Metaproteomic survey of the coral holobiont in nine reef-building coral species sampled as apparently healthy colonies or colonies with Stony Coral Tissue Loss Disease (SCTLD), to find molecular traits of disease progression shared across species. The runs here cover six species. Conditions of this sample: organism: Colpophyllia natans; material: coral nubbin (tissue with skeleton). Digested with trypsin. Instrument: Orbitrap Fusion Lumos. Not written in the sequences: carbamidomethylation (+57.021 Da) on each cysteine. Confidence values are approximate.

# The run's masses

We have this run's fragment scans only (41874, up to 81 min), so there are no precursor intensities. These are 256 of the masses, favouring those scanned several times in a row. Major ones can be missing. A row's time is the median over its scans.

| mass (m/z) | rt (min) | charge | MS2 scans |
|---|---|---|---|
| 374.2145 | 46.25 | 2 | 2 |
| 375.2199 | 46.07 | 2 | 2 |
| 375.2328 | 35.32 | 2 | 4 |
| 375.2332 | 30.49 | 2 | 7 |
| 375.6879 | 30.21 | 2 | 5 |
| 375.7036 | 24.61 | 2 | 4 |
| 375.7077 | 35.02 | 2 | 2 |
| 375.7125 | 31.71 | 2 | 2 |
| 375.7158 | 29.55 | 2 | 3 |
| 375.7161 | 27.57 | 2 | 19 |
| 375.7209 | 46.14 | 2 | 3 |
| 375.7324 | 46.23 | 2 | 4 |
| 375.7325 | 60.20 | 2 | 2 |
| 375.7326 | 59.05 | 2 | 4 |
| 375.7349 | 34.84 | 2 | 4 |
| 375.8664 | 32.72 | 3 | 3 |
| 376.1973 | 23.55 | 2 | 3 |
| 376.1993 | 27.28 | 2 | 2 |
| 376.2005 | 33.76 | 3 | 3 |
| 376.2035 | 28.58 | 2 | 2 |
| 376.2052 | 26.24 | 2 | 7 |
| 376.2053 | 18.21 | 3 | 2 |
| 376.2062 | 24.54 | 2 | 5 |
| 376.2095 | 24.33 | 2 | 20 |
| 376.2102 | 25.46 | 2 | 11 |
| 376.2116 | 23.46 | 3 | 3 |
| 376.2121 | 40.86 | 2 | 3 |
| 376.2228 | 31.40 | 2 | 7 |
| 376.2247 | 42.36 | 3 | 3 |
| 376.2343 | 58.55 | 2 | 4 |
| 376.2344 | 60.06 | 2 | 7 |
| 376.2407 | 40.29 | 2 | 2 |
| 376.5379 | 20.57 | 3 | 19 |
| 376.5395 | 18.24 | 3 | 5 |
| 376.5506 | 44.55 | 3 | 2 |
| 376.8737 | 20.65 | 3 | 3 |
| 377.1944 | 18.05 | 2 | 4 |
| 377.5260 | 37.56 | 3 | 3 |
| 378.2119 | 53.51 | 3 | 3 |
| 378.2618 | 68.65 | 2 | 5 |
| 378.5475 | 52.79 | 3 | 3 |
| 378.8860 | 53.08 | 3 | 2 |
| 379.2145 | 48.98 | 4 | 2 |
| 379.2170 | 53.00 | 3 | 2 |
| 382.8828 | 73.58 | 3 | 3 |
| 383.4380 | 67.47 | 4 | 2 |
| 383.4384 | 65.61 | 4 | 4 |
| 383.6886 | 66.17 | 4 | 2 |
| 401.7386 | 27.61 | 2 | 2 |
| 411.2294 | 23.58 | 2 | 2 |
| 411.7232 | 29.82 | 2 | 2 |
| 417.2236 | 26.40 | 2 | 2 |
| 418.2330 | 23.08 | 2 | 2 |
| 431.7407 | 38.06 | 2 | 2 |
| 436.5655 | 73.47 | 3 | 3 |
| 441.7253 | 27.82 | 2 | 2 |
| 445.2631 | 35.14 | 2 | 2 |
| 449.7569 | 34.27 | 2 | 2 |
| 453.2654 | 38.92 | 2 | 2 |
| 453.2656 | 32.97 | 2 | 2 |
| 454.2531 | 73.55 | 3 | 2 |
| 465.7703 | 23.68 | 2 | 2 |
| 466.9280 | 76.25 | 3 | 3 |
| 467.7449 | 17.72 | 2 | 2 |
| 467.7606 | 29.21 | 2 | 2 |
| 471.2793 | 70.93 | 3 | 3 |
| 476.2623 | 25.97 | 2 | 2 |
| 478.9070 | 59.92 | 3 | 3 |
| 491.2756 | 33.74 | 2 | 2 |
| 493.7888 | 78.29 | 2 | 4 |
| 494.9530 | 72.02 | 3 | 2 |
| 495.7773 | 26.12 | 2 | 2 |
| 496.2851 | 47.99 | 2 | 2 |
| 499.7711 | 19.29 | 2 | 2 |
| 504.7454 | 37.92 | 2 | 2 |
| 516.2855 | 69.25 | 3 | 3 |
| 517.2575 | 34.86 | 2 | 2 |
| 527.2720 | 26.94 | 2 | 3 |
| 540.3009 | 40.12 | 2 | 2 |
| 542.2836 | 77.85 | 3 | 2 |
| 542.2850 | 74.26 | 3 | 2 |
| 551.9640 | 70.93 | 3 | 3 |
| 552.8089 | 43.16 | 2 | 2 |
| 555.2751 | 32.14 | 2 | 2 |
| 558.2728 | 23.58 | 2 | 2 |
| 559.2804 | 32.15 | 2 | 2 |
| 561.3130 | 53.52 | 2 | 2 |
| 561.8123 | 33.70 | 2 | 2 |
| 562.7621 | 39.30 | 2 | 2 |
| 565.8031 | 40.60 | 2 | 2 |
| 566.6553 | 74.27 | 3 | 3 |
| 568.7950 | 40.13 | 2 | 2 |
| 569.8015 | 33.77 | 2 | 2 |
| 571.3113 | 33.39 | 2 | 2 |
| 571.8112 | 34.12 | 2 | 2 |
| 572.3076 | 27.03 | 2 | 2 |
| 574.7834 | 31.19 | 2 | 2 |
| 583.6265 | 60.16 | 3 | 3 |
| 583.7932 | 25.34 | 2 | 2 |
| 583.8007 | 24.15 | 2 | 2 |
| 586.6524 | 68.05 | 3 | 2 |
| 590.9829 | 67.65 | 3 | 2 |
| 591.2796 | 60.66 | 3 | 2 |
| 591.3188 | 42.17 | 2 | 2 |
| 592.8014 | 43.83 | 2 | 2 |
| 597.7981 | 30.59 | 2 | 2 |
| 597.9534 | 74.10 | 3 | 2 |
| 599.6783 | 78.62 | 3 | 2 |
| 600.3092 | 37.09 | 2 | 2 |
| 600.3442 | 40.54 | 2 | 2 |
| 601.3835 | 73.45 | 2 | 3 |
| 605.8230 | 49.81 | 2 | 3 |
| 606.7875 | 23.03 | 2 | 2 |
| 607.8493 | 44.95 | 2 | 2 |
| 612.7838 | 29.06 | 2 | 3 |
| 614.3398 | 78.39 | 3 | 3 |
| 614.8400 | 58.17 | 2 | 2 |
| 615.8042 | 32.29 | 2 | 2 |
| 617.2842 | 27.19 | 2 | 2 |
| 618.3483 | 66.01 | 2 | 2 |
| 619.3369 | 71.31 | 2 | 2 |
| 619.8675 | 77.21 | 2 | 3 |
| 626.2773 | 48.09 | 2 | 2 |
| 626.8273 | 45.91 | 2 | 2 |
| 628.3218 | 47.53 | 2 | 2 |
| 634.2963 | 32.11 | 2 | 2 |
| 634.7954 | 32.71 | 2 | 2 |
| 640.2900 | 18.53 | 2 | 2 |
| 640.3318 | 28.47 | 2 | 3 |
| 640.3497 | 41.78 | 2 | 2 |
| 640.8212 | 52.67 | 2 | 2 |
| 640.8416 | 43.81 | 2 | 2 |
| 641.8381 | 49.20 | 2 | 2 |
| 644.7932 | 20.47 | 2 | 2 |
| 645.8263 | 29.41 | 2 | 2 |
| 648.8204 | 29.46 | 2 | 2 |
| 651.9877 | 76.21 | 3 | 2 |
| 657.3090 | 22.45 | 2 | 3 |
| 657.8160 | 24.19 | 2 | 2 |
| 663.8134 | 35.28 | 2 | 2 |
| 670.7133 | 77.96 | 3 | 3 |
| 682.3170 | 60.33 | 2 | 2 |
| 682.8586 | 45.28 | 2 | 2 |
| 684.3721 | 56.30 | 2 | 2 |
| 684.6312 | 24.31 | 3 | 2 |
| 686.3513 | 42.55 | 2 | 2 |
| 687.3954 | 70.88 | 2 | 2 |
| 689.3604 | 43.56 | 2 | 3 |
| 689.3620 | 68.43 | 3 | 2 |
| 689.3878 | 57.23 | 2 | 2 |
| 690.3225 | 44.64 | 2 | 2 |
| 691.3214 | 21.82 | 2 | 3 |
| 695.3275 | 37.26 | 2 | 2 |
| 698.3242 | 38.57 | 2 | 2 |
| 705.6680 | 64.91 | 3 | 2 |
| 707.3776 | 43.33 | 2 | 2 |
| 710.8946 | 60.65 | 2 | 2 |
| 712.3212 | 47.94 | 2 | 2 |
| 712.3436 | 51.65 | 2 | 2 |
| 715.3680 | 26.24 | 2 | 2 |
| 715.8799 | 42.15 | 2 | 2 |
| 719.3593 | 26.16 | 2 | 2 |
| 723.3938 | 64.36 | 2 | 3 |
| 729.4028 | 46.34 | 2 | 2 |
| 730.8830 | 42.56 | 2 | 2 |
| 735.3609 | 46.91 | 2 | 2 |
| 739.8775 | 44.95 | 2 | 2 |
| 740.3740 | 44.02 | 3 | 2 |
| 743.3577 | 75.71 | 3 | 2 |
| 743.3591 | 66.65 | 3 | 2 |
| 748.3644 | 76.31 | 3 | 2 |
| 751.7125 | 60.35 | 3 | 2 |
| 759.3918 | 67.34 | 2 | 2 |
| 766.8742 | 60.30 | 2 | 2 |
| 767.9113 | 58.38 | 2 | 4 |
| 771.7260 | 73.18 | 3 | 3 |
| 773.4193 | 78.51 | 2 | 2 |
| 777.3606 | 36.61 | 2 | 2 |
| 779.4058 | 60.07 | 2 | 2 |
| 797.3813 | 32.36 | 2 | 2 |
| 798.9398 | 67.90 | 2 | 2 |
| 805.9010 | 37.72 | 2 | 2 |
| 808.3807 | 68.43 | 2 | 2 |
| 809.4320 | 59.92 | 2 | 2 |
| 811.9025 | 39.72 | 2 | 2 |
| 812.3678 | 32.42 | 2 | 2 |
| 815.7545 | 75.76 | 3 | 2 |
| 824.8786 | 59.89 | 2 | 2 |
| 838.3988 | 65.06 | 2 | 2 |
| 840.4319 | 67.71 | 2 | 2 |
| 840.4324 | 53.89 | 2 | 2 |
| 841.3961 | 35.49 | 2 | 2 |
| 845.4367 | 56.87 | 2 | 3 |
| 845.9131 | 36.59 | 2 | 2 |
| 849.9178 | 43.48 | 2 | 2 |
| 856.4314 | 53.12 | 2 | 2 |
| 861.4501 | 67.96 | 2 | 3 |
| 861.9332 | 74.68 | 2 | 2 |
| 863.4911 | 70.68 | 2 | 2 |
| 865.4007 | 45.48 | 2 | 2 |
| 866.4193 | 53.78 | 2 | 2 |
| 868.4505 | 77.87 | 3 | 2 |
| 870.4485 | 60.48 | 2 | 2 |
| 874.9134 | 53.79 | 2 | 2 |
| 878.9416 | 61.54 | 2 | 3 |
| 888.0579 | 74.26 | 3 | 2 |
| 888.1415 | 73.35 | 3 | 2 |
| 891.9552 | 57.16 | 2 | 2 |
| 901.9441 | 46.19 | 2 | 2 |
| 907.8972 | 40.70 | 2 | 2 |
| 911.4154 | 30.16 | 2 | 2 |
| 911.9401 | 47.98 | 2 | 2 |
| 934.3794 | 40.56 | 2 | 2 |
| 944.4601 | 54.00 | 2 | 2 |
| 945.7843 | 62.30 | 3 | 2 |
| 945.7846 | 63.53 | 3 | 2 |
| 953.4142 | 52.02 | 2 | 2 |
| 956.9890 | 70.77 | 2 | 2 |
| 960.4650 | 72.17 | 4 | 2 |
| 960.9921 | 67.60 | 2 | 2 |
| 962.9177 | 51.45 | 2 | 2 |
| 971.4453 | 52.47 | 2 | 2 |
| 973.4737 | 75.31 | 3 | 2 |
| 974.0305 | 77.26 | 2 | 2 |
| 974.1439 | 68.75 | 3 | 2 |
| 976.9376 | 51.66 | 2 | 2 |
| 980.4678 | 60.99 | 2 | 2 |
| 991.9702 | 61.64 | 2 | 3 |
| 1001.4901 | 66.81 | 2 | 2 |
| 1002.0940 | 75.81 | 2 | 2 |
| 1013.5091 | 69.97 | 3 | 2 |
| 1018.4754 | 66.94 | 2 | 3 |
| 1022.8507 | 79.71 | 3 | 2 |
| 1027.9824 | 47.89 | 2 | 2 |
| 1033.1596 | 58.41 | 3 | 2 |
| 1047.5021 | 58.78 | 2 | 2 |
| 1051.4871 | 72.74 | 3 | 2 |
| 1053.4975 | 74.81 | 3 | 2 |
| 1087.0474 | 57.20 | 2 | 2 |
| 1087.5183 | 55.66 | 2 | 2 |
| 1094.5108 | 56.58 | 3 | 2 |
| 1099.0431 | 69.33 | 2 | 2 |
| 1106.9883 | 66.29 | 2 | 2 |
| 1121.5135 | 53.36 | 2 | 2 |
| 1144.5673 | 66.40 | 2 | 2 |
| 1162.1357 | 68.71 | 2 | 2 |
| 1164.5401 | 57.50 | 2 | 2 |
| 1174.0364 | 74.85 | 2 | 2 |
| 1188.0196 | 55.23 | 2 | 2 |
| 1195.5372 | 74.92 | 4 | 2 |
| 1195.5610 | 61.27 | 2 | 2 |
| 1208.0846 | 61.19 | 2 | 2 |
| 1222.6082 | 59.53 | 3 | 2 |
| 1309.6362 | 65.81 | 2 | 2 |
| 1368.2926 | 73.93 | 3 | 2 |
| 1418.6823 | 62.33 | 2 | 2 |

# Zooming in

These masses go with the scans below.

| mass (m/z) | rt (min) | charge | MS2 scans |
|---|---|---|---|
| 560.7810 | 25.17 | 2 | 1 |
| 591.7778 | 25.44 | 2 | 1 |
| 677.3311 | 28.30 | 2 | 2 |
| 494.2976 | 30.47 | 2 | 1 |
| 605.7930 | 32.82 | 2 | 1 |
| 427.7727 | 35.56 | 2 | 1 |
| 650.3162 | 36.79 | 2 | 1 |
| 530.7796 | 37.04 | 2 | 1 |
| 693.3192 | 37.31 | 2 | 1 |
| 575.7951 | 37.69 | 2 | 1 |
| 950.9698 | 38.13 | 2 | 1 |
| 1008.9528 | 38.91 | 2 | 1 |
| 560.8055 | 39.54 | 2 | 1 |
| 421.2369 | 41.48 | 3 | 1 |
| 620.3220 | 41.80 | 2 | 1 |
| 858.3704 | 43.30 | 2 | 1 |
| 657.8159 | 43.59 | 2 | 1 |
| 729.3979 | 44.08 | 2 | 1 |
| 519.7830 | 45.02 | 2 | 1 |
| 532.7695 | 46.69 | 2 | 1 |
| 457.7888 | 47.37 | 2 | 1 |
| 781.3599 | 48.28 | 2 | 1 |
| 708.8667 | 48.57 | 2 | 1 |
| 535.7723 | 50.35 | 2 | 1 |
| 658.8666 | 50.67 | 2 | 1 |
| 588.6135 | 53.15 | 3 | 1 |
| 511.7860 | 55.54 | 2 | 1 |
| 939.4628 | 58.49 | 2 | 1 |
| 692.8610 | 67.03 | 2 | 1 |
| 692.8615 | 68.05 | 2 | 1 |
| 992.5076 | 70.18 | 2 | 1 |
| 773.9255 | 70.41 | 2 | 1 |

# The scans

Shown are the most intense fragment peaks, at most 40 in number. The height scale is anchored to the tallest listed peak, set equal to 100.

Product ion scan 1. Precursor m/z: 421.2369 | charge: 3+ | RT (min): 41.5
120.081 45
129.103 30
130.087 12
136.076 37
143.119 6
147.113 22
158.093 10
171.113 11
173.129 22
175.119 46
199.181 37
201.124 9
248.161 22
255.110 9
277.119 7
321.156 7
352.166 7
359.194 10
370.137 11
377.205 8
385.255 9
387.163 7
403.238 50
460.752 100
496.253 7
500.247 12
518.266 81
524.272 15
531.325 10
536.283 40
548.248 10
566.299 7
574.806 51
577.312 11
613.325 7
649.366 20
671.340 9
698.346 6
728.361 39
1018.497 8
Proposed sequence: IIDDRLPTYR
Estimated probability: 0.99
Fragment matches: 175.119 is y1 +R | 536.283 is y4 +PTY | 649.366 is y5 +L | 403.238 is y6++ +R | 460.752 is y7++ +D | 518.266 is y8++ +D | 574.806 is y9++ +I | 613.325 is b5 | 158.093 is y1-NH3 | 321.156 is y2-NH3 | 1018.497 is y8-NH3 | 566.299 is y9-NH3++ | 199.181 is a2 | 387.163 is int DDR | 500.247 is int IDDR | 136.076 is immonium Y

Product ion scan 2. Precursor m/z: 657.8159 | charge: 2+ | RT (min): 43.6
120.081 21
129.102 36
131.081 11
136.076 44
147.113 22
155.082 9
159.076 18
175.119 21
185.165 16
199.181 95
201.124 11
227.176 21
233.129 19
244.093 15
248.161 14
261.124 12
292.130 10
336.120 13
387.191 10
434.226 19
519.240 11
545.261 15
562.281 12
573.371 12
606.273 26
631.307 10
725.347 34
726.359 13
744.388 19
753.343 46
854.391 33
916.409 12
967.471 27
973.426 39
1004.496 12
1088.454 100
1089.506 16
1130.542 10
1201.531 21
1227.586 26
Proposed sequence: not identified

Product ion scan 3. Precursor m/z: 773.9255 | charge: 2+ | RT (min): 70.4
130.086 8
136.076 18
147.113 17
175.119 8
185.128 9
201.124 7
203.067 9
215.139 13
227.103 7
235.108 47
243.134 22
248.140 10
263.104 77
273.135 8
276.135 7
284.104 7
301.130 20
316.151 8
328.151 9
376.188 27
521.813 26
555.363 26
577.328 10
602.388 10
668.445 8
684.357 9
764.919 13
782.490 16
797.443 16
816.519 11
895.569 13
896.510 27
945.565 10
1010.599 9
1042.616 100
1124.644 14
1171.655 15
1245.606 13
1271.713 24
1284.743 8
Proposed sequence: not identified

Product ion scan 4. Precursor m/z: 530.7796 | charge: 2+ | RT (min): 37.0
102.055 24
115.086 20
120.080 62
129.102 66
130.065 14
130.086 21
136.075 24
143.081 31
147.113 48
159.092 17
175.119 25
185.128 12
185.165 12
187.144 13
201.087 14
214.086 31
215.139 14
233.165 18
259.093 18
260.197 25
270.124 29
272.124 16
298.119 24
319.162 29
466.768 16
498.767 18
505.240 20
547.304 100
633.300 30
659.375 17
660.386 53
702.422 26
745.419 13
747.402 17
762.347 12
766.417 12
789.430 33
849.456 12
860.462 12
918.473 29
Proposed sequence: AAEEIGMLAR
Estimated probability: 0.99
Fragment matches: 175.119 is y1 +R | 547.304 is y5 | 660.386 is y6 +I | 789.430 is y7 +E | 918.473 is y8 +E | 143.081 is b2 +AA | 272.124 is b3 +E | 115.086 is a2 | 102.055 is immonium E

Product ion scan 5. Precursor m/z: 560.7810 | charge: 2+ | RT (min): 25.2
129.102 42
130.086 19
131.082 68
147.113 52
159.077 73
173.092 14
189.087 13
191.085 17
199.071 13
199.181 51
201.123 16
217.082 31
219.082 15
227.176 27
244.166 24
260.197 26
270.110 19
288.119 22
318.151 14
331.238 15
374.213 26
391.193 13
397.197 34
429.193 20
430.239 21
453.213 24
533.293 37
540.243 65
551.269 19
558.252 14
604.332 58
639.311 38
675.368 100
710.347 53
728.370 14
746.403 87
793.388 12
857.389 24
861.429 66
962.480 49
Proposed sequence: SATN[+0.9840]AAASDALK
Estimated probability: 0.99
Fragment matches: 147.113 is y1 +K | 260.197 is y2 +L | 331.238 is y3 +A | 533.293 is y5 +SD | 604.332 is y6 +A | 675.368 is y7 +A | 746.403 is y8 +A | 861.429 is y9 +N[+0.9840] | 962.480 is y10 +T | 159.077 is b2 +SA | 129.102 is y1-H2O | 130.086 is y1-NH3 | 131.082 is a2 | 173.092 is int AT | 189.087 is int TN[+0.9840]-CO | 199.071 is int TN[+0.9840]-H2O | 217.082 is int TN[+0.9840] | 270.110 is int ATN[+0.9840]-H2O | 288.119 is int ATN[+0.9840]

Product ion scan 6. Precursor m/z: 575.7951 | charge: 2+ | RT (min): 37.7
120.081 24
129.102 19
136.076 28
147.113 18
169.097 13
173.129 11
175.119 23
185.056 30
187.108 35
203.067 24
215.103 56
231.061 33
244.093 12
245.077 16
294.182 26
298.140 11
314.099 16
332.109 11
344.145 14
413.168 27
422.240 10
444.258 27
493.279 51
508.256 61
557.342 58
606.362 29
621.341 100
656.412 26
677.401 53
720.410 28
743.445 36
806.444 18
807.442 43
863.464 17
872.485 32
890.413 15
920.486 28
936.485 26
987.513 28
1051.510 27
Proposed sequence: VDESVLSM[+15.9949]VR
Estimated probability: 0.99
Fragment matches: 175.119 is y1 +R | 508.256 is y4 +SM[+15.9949]V | 621.341 is y5 +L | 720.410 is y6 +V | 807.442 is y7 +S | 936.485 is y8 +E | 1051.510 is y9 +D | 215.103 is b2 +VD | 344.145 is b3 +E | 444.258 is y4-CH4SO | 557.342 is y5-CH4SO | 656.412 is y6-CH4SO | 743.445 is y7-CH4SO | 872.485 is y8-CH4SO | 987.513 is y9-CH4SO | 413.168 is b4-H2O | 187.108 is a2 | 314.099 is int DES-H2O | 332.109 is int DES

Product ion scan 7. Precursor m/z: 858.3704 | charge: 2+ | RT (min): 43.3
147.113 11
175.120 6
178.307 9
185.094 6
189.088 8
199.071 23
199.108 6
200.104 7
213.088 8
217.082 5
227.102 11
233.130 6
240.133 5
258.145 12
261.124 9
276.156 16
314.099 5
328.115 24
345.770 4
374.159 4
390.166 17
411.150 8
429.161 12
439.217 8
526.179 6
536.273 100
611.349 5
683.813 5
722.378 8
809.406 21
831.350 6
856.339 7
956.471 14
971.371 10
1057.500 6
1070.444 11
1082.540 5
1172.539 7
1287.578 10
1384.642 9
Proposed sequence: unidentified

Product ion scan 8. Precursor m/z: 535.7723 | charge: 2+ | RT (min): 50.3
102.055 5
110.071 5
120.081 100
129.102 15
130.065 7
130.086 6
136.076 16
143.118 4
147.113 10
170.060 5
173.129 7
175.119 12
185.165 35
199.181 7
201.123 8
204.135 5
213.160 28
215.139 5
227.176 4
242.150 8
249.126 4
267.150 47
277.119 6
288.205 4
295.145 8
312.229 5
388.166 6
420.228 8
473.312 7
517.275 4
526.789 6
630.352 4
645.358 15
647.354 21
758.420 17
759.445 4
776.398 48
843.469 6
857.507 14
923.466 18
Proposed sequence: FFELNCLK
Estimated probability: 0.99
Fragment matches: 147.113 is y1 +K | 420.228 is y3 +CL | 647.354 is y5 +LN | 776.398 is y6 +E | 923.466 is y7 +F | 295.145 is b2 +FF | 129.102 is y1-H2O | 130.086 is y1-NH3 | 267.150 is a2 | 249.126 is int FE-CO | 277.119 is int FE | 388.166 is int LNC | 102.055 is immonium E | 120.081 is immonium F

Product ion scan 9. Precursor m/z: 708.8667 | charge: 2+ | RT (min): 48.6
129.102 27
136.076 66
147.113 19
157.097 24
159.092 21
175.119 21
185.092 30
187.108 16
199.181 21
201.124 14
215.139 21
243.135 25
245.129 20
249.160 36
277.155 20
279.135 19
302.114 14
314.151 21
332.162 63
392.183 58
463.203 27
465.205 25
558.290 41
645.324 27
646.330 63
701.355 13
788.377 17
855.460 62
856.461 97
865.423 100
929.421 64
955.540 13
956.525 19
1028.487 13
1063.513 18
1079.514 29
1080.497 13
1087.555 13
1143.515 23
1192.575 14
Proposed sequence: SPFMVPISPAGDAK
Estimated probability: 0.99
Fragment matches: 147.113 is y1 +K | 558.290 is y6 | 645.324 is y7 +S | 855.460 is y9 +PI | 185.092 is b2 +SP | 332.162 is b3 +F | 463.203 is b4 +M | 129.102 is y1-H2O | 201.124 is y2-NH3 | 314.151 is b3-H2O | 157.097 is a2

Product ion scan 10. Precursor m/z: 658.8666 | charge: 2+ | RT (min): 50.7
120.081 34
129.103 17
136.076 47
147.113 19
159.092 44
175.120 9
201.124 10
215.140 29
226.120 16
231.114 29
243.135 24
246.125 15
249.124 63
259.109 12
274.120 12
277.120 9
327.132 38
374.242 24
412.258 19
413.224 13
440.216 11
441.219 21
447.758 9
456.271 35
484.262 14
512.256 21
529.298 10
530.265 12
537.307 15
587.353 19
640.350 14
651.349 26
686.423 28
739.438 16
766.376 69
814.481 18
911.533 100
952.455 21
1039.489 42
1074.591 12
Proposed sequence: ELYPQVLEVAR
Estimated probability: 0.99
Fragment matches: 175.120 is y1 +R | 587.353 is y5 | 686.423 is y6 +V | 814.481 is y7 +Q | 911.533 is y8 +P | 456.271 is y8++ | 1074.591 is y9 +Y | 243.135 is b2 +EL | 447.758 is y8-NH3++ | 215.140 is a2 | 136.076 is immonium Y

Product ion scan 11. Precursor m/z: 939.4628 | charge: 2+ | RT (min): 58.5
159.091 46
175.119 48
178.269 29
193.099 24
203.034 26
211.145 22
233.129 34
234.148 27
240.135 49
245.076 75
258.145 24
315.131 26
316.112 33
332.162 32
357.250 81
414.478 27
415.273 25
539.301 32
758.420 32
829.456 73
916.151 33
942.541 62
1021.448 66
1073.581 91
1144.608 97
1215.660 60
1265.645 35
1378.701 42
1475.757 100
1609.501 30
Proposed sequence: unidentified

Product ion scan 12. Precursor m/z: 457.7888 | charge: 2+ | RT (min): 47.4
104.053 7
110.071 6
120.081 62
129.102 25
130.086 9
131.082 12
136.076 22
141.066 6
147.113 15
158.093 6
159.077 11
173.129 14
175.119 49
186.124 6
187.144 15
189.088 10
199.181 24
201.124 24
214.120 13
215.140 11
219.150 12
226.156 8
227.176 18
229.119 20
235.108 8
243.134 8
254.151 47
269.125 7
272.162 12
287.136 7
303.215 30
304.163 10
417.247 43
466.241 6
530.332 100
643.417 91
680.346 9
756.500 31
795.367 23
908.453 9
Proposed sequence: GTILLLER
Estimated probability: 0.99
Fragment matches: 175.119 is y1 +R | 304.163 is y2 +E | 417.247 is y3 +L | 530.332 is y4 +L | 643.417 is y5 +L | 756.500 is y6 +I | 159.077 is b2 +GT | 272.162 is b3 +I | 158.093 is y1-NH3 | 287.136 is y2-NH3 | 141.066 is b2-H2O | 254.151 is b3-H2O | 131.082 is a2 | 187.144 is int TI-CO | 199.181 is int IL-CO | 215.140 is int TI | 227.176 is int IL | 243.134 is int LE

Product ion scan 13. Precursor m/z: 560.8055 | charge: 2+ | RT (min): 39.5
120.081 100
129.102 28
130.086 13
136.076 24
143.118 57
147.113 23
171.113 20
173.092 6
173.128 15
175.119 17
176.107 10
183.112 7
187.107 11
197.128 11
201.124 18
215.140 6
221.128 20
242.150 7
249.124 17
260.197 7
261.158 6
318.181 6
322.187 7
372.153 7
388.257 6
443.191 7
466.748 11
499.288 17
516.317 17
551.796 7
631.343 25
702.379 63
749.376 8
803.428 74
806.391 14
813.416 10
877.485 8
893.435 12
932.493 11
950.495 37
Proposed sequence: GLFTADQQLK
Estimated probability: 0.99
Fragment matches: 147.113 is y1 +K | 260.197 is y2 +L | 388.257 is y3 +Q | 516.317 is y4 +Q | 631.343 is y5 +D | 702.379 is y6 +A | 803.428 is y7 +T | 950.495 is y8 +F | 171.113 is b2 +GL | 318.181 is b3 +F | 129.102 is y1-H2O | 130.086 is y1-NH3 | 499.288 is y4-NH3 | 932.493 is y8-H2O | 466.748 is y8-H2O++ | 143.118 is a2 | 551.796 is precursor-H2O++ | 173.092 is int TA | 221.128 is int FT-CO | 242.150 is int QL | 249.124 is int FT | 372.153 is int DQQ | 443.191 is int ADQQ | 120.081 is immonium F

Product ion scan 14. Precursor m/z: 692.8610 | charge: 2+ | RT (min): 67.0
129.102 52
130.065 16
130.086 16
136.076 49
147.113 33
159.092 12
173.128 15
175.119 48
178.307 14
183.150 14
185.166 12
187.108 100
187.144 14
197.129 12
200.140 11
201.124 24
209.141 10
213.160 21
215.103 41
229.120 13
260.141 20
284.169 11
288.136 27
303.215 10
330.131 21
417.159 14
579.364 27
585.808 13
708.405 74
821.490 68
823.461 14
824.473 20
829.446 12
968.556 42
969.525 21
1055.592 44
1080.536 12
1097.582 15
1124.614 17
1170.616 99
Proposed sequence: no peptide assigned

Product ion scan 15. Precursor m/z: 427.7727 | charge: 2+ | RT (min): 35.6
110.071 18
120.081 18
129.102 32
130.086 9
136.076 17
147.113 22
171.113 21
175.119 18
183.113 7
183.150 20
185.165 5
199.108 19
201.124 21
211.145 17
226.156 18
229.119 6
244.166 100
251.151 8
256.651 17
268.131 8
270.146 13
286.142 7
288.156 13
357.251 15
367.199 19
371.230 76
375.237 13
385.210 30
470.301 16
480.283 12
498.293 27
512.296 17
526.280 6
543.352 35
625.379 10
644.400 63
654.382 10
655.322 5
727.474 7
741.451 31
Proposed sequence: LPTSVLPK
Estimated probability: 0.99
Fragment matches: 147.113 is y1 +K | 244.166 is y2 +P | 357.251 is y3 +L | 543.352 is y5 +SV | 644.400 is y6 +T | 741.451 is y7 +P | 371.230 is y7++ | 211.145 is b2 +LP | 498.293 is b5 +TSV | 129.102 is y1-H2O | 130.086 is y1-NH3 | 226.156 is y2-H2O | 480.283 is b5-H2O | 183.150 is a2 | 470.301 is a5 | 171.113 is int PT-CO | 199.108 is int PT | 268.131 is int PTS-H2O | 270.146 is int TSV-H2O | 286.142 is int PTS | 288.156 is int TSV | 385.210 is int PTSV

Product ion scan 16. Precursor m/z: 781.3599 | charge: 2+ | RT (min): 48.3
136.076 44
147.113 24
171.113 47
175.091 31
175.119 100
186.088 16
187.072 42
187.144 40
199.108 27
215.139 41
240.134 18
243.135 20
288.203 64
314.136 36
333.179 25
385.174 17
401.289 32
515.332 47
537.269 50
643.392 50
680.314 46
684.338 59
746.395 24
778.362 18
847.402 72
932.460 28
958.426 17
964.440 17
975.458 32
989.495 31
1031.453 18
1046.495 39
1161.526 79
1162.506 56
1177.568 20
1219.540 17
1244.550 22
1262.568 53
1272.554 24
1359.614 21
Proposed sequence: MAPTN[+0.9840]AQYFGFGEK
Estimated probability: 0.99
Fragment matches: 147.113 is y1 +K | 333.179 is y3 +GE | 537.269 is y5 +GF | 684.338 is y6 +F | 847.402 is y7 +Y | 975.458 is y8 +Q | 1046.495 is y9 +A | 1161.526 is y10 +N[+0.9840] | 1262.568 is y11 +T | 1359.614 is y12 +P | 680.314 is y12++ | 958.426 is y8-NH3 | 1244.550 is y11-H2O | 175.091 is a2 | 171.113 is int PT-CO | 187.072 is int N[+0.9840]A | 199.108 is int PT | 314.136 is int PTN[+0.9840] | 385.174 is int APTN[+0.9840] | 136.076 is immonium Y

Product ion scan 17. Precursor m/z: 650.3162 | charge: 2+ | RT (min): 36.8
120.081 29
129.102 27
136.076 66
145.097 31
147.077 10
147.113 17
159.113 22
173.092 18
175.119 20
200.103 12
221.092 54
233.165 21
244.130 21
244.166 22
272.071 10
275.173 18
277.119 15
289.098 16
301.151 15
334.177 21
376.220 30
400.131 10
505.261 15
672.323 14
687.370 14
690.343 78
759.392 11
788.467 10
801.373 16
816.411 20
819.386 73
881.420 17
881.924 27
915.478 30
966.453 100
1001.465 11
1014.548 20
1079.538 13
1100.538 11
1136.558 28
Proposed sequence: YGLFEGQETGAK
Estimated probability: 0.99
Fragment matches: 147.113 is y1 +K | 275.173 is y3 +GA | 376.220 is y4 +T | 505.261 is y5 +E | 690.343 is y7 +GQ | 819.386 is y8 +E | 966.453 is y9 +F | 1079.538 is y10 +L | 1136.558 is y11 +G | 221.092 is b2 +YG | 334.177 is b3 +L | 129.102 is y1-H2O | 801.373 is y8-H2O | 277.119 is int FE | 120.081 is immonium F | 136.076 is immonium Y

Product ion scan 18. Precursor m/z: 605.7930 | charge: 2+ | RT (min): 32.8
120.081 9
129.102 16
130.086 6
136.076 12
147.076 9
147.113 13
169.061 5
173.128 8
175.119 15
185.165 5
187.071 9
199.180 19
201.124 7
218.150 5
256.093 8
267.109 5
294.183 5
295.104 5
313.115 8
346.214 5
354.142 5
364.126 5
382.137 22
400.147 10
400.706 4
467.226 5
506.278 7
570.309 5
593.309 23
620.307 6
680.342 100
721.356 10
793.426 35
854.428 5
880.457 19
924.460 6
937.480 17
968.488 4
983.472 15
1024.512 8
Proposed sequence: EGSGSISSSMLR
Estimated probability: 0.99
Fragment matches: 175.119 is y1 +R | 506.278 is y4 +SML | 593.309 is y5 +S | 680.342 is y6 +S | 793.426 is y7 +I | 880.457 is y8 +S | 937.480 is y9 +G | 1024.512 is y10 +S | 187.071 is b2 +EG | 169.061 is b2-H2O | 256.093 is b3-H2O | 313.115 is b4-H2O | 400.147 is b5-H2O | 173.128 is int SI-CO | 201.124 is int SI

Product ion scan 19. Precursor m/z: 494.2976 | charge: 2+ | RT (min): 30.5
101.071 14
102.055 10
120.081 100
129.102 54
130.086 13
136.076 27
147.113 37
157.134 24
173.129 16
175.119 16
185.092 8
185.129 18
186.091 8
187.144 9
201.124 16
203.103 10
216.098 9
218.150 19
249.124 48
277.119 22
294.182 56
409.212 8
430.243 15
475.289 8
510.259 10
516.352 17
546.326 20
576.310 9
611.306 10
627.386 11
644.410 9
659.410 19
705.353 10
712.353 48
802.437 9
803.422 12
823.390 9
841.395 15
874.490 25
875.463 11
Proposed sequence: ISQLAASGLK
Estimated probability: 0.99
Fragment matches: 147.113 is y1 +K | 475.289 is y5 | 546.326 is y6 +A | 659.410 is y7 +L | 201.124 is b2 +IS | 129.102 is y1-H2O | 130.086 is y1-NH3 | 173.129 is a2 | 101.071 is immonium Q

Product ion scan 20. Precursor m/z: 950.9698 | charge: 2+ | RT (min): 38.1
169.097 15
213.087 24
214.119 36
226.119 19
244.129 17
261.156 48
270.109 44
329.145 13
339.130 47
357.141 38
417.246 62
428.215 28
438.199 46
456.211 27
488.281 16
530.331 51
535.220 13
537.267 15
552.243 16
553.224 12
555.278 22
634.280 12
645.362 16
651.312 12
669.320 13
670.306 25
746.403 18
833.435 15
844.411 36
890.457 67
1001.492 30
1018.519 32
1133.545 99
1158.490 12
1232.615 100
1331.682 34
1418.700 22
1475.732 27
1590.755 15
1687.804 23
Proposed sequence: VNPDGSVVDQGSTN[+0.9840]LGVNK
Estimated probability: 0.99
Fragment matches: 261.156 is y2 +NK | 417.246 is y4 +GV | 530.331 is y5 +L | 645.362 is y6 +N[+0.9840] | 746.403 is y7 +T | 833.435 is y8 +S | 890.457 is y9 +G | 1018.519 is y10 +Q | 1133.545 is y11 +D | 1232.615 is y12 +V | 1331.682 is y13 +V | 1418.700 is y14 +S | 1475.732 is y15 +G | 1590.755 is y16 +D | 1687.804 is y17 +P | 844.411 is y17++ | 214.119 is b2 +VN | 669.320 is b7 | 244.129 is y2-NH3 | 1001.492 is y10-NH3 | 552.243 is b6-H2O | 553.224 is b6-NH3 | 651.312 is b7-H2O | 213.087 is int PD | 270.109 is int PDG | 357.141 is int PDGS | 456.211 is int PDGSV | 555.278 is int PDGSVV

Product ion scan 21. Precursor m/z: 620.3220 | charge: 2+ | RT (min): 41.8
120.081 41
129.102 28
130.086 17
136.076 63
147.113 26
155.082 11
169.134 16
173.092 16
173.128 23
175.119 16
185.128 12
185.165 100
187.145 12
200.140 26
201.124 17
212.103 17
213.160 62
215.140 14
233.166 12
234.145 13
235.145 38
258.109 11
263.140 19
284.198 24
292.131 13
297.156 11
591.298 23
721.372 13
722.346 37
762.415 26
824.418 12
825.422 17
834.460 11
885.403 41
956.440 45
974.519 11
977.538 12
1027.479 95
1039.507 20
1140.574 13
Proposed sequence: VLAAYM[+15.9949]EEVAK
Estimated probability: 0.99
Fragment matches: 147.113 is y1 +K | 722.346 is y6 | 885.403 is y7 +Y | 956.440 is y8 +A | 1027.479 is y9 +A | 213.160 is b2 +VL | 284.198 is b3 +A | 129.102 is y1-H2O | 130.086 is y1-NH3 | 200.140 is y2-H2O | 201.124 is y2-NH3 | 185.165 is a2 | 185.128 is int LA | 136.076 is immonium Y

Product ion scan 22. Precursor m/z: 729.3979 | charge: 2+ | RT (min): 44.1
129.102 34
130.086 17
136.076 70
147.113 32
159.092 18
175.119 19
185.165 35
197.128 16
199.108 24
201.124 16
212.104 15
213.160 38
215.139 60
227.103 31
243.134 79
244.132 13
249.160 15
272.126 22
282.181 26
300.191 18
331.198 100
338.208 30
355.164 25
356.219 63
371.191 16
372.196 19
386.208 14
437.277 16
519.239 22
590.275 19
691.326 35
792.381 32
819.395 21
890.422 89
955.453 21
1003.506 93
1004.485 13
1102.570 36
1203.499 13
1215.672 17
Proposed sequence: ELLVLAQTADEQK
Estimated probability: 0.99
Fragment matches: 147.113 is y1 +K | 519.239 is y4 +DEQ | 590.275 is y5 +A | 691.326 is y6 +T | 819.395 is y7 +Q | 890.422 is y8 +A | 1003.506 is y9 +L | 1102.570 is y10 +V | 1215.672 is y11 +L | 243.134 is b2 +EL | 356.219 is b3 +L | 129.102 is y1-H2O | 130.086 is y1-NH3 | 386.208 is y3-H2O | 338.208 is b3-H2O | 437.277 is b4-H2O | 215.139 is a2 | 185.165 is int LV-CO | 213.160 is int LV

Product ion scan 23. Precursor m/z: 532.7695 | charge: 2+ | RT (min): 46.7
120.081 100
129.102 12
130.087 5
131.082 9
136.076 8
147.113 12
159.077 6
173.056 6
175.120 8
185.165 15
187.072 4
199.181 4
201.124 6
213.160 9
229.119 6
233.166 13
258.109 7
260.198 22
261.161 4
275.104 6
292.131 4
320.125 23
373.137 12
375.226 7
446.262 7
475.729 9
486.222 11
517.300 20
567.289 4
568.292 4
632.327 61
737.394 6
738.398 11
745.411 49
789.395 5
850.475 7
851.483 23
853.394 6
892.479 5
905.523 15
Proposed sequence: DGFIDAADLK
Estimated probability: 0.99
Fragment matches: 147.113 is y1 +K | 260.198 is y2 +L | 375.226 is y3 +D | 446.262 is y4 +A | 517.300 is y5 +A | 632.327 is y6 +D | 745.411 is y7 +I | 892.479 is y8 +F | 173.056 is b2 +DG | 320.125 is b3 +F | 129.102 is y1-H2O | 130.087 is y1-NH3 | 292.131 is a3 | 159.077 is int DA-CO | 187.072 is int DA | 201.124 is int ID-CO | 229.119 is int ID | 233.166 is int FI-CO | 258.109 is int DAA | 261.161 is int FI | 373.137 is int DAAD | 120.081 is immonium F

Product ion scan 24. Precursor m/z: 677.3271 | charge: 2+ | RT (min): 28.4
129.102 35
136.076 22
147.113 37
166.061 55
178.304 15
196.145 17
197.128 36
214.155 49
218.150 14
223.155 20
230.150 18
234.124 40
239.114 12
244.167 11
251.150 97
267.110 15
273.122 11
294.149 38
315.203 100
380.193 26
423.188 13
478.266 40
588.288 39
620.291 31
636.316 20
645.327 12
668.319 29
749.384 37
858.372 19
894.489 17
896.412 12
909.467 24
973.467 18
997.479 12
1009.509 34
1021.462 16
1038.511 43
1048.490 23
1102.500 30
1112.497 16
Proposed sequence: QIDTM[+15.9949]AAEYPAK
Estimated probability: 0.99
Fragment matches: 147.113 is y1 +K | 218.150 is y2 +A | 315.203 is y3 +P | 478.266 is y4 +Y | 749.384 is y7 +AAE | 896.412 is y8 +M[+15.9949] | 1112.497 is y10 +DT | 129.102 is y1-H2O | 1048.490 is y10-CH4SO | 858.372 is b8-H2O | 214.155 is a2 | 645.327 is precursor-CH4SO++ | 668.319 is precursor-H2O++ | 136.076 is immonium Y

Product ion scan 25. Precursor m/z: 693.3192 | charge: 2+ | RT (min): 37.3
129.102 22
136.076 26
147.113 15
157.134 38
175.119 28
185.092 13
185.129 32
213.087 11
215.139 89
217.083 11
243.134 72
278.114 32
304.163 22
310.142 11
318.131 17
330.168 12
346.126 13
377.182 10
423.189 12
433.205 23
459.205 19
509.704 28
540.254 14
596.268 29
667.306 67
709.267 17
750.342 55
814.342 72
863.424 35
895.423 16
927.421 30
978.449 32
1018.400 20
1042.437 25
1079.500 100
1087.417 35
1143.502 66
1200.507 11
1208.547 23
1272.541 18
Proposed sequence: IETDIM[+15.9949]AYEER
Estimated probability: 0.99
Fragment matches: 175.119 is y1 +R | 304.163 is y2 +E | 433.205 is y3 +E | 596.268 is y4 +Y | 667.306 is y5 +A | 814.342 is y6 +M[+15.9949] | 927.421 is y7 +I | 1143.502 is y9 +TD | 1272.541 is y10 +E | 243.134 is b2 +IE | 459.205 is b4 +TD | 750.342 is y6-CH4SO | 863.424 is y7-CH4SO | 978.449 is y8-CH4SO | 1079.500 is y9-CH4SO | 1208.547 is y10-CH4SO | 215.139 is a2 | 217.083 is int TD | 330.168 is int TDI | 346.126 is int ETD | 136.076 is immonium Y

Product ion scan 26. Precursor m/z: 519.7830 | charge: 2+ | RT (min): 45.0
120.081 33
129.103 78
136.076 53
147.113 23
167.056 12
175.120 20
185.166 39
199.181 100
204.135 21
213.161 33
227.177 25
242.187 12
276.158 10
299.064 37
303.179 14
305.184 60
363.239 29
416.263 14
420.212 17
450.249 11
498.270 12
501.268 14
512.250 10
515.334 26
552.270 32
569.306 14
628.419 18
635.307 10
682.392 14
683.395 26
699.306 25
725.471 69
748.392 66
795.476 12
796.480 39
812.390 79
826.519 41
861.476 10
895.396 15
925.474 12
Proposed sequence: LILM[+15.9949]FEEK
Estimated probability: 0.99
Fragment matches: 147.113 is y1 +K | 276.158 is y2 +E | 552.270 is y4 +FE | 699.306 is y5 +M[+15.9949] | 812.390 is y6 +L | 925.474 is y7 +I | 227.177 is b2 +LI | 129.103 is y1-H2O | 635.307 is y5-CH4SO | 748.392 is y6-CH4SO | 861.476 is y7-CH4SO | 199.181 is a2 | 120.081 is immonium F

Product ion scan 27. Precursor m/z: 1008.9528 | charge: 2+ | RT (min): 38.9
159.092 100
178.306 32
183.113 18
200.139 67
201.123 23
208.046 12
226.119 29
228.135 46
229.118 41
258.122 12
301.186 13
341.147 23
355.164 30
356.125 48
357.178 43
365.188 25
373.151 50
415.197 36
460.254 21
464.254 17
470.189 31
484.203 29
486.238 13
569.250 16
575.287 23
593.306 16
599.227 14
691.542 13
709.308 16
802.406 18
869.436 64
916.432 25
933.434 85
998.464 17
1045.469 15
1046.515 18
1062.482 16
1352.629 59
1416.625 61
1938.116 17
Proposed sequence: unidentified

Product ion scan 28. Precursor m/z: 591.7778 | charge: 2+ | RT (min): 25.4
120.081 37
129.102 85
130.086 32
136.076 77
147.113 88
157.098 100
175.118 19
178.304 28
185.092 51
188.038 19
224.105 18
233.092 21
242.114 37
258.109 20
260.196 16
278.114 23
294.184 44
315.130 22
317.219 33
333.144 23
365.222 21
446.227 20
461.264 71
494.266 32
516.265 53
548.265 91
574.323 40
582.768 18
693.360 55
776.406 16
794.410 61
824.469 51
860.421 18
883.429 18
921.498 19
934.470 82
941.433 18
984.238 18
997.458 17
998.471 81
Proposed sequence: SPGM[+15.9949]TAQEAFK
Estimated probability: 0.99
Fragment matches: 147.113 is y1 +K | 294.184 is y2 +F | 365.222 is y3 +A | 494.266 is y4 +E | 693.360 is y6 +AQ | 794.410 is y7 +T | 998.471 is y9 +GM[+15.9949] | 548.265 is y10++ +P | 185.092 is b2 +SP | 242.114 is b3 +G | 129.102 is y1-H2O | 130.086 is y1-NH3 | 776.406 is y7-H2O | 934.470 is y9-CH4SO | 516.265 is y10-CH4SO++ | 224.105 is b3-H2O | 157.098 is a2 | 582.768 is precursor-H2O++ | 258.109 is int QE | 120.081 is immonium F

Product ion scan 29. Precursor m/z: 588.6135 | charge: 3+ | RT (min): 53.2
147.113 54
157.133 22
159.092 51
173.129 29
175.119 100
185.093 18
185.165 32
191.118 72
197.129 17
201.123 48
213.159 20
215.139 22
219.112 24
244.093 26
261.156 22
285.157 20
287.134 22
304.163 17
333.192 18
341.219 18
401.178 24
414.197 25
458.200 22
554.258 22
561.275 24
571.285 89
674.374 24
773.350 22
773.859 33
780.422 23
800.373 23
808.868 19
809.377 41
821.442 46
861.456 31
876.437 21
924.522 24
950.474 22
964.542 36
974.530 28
Proposed sequence: FASNQEHEFINNWK
Estimated probability: 0.99
Fragment matches: 147.113 is y1 +K | 333.192 is y2 +W | 561.275 is y4 +NN | 674.374 is y5 +I | 821.442 is y6 +F | 950.474 is y7 +E | 773.350 is y12++ | 808.868 is y13++ +A | 219.112 is b2 +FA | 800.373 is y13-NH3++ | 191.118 is a2 | 401.178 is int ASNQ | 159.092 is immonium W

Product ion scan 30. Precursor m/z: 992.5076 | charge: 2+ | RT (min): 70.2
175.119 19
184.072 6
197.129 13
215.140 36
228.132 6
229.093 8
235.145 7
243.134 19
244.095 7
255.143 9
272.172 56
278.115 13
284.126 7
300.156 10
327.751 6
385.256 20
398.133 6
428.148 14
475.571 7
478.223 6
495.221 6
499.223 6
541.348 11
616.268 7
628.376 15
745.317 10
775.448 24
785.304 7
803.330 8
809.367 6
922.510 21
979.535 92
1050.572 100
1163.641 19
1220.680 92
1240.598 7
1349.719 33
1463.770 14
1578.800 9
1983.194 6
Proposed sequence: EIYNNEGLGGFFSGIIPR via the M+1 peak
Estimated probability: 0.99
Fragment matches: 175.119 is y1 +R | 272.172 is y2 +P | 385.256 is y3 +I | 1050.572 is y10 | 1220.680 is y12 +GL | 1349.719 is y13 +E | 1463.770 is y14 +N | 243.134 is b2 +EI | 255.143 is y2-NH3 | 616.268 is b5-H2O | 745.317 is b6-H2O | 215.140 is a2 | 228.132 is int GLG | 229.093 is int NN | 244.095 is int NE | 278.115 is int YN | 300.156 is int EGL

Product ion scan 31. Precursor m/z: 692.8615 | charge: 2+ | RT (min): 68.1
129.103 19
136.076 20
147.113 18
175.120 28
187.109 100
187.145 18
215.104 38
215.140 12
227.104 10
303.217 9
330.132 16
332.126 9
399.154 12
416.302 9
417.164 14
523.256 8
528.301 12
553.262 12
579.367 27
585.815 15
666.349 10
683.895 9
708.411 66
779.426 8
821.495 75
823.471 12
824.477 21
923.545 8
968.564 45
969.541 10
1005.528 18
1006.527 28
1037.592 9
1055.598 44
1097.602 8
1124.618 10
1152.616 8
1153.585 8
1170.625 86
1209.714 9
Proposed sequence: no reliable match

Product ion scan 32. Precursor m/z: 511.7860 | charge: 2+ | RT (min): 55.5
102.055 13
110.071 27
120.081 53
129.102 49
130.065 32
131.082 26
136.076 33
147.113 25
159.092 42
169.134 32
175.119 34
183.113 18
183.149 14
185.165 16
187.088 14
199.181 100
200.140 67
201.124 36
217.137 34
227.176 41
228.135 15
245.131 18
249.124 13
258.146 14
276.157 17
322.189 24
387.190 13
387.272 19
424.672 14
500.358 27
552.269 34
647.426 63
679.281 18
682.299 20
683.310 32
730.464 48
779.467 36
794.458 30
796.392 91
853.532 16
Compared with scan 26, the neutral mass is about 15.99 Da lighter. The peaks in common include that scan's b2, y1, y2 and y4. Moved by the same mass: scan 26's y5 to 683.310, y6 to 796.392.
Proposed sequence: LILMFEEK
Estimated probability: 0.99
Fragment matches: 147.113 is y1 +K | 276.157 is y2 +E | 552.269 is y4 +FE | 683.310 is y5 +M | 796.392 is y6 +L | 227.176 is b2 +LI | 129.102 is y1-H2O | 258.146 is y2-H2O | 387.190 is y3-H2O | 199.181 is a2 | 102.055 is immonium E | 120.081 is immonium F
Another precursor seems to contribute: NLM[+15.9949]FLVLR, charge 2, m/z 511.30; its peaks: 175.119 is y1 | 228.135 is b2 | 387.272 is y3 | 500.358 is y4 | 647.426 is y5 | 794.458 is y6

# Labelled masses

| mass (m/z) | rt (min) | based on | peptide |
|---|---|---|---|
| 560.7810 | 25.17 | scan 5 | SATN[+0.9840]AAASDALK |
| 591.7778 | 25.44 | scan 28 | SPGM[+15.9949]TAQEAFK |
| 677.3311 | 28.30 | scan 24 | QIDTM[+15.9949]AAEYPAK |
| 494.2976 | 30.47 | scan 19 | ISQLAASGLK |
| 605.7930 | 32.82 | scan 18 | EGSGSISSSMLR |
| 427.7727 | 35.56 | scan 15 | LPTSVLPK |
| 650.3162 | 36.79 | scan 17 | YGLFEGQETGAK |
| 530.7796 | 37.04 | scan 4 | AAEEIGMLAR |
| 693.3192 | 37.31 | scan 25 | IETDIM[+15.9949]AYEER |
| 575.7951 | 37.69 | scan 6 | VDESVLSM[+15.9949]VR |
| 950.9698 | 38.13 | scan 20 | VNPDGSVVDQGSTN[+0.9840]LGVNK |
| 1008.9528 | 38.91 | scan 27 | unlabelled |
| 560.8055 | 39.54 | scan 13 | GLFTADQQLK |
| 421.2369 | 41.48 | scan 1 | IIDDRLPTYR |
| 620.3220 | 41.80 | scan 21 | VLAAYM[+15.9949]EEVAK |
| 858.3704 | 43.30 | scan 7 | unlabelled |
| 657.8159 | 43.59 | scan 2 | unlabelled |
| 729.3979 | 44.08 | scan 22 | ELLVLAQTADEQK |
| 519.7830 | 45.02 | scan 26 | LILM[+15.9949]FEEK |
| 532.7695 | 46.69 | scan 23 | DGFIDAADLK |
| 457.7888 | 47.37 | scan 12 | GTILLLER |
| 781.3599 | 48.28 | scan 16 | MAPTN[+0.9840]AQYFGFGEK |
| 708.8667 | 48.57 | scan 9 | SPFMVPISPAGDAK |
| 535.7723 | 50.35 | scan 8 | FFELNCLK |
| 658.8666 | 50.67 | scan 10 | ELYPQVLEVAR |
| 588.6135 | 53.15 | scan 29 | FASNQEHEFINNWK |
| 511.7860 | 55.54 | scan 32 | LILMFEEK |
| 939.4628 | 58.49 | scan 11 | unlabelled |
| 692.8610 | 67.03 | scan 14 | unlabelled |
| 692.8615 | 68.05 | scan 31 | unlabelled |
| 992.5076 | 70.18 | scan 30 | EIYNNEGLGGFFSGIIPR via the M+1 peak |
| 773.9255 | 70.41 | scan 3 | unlabelled |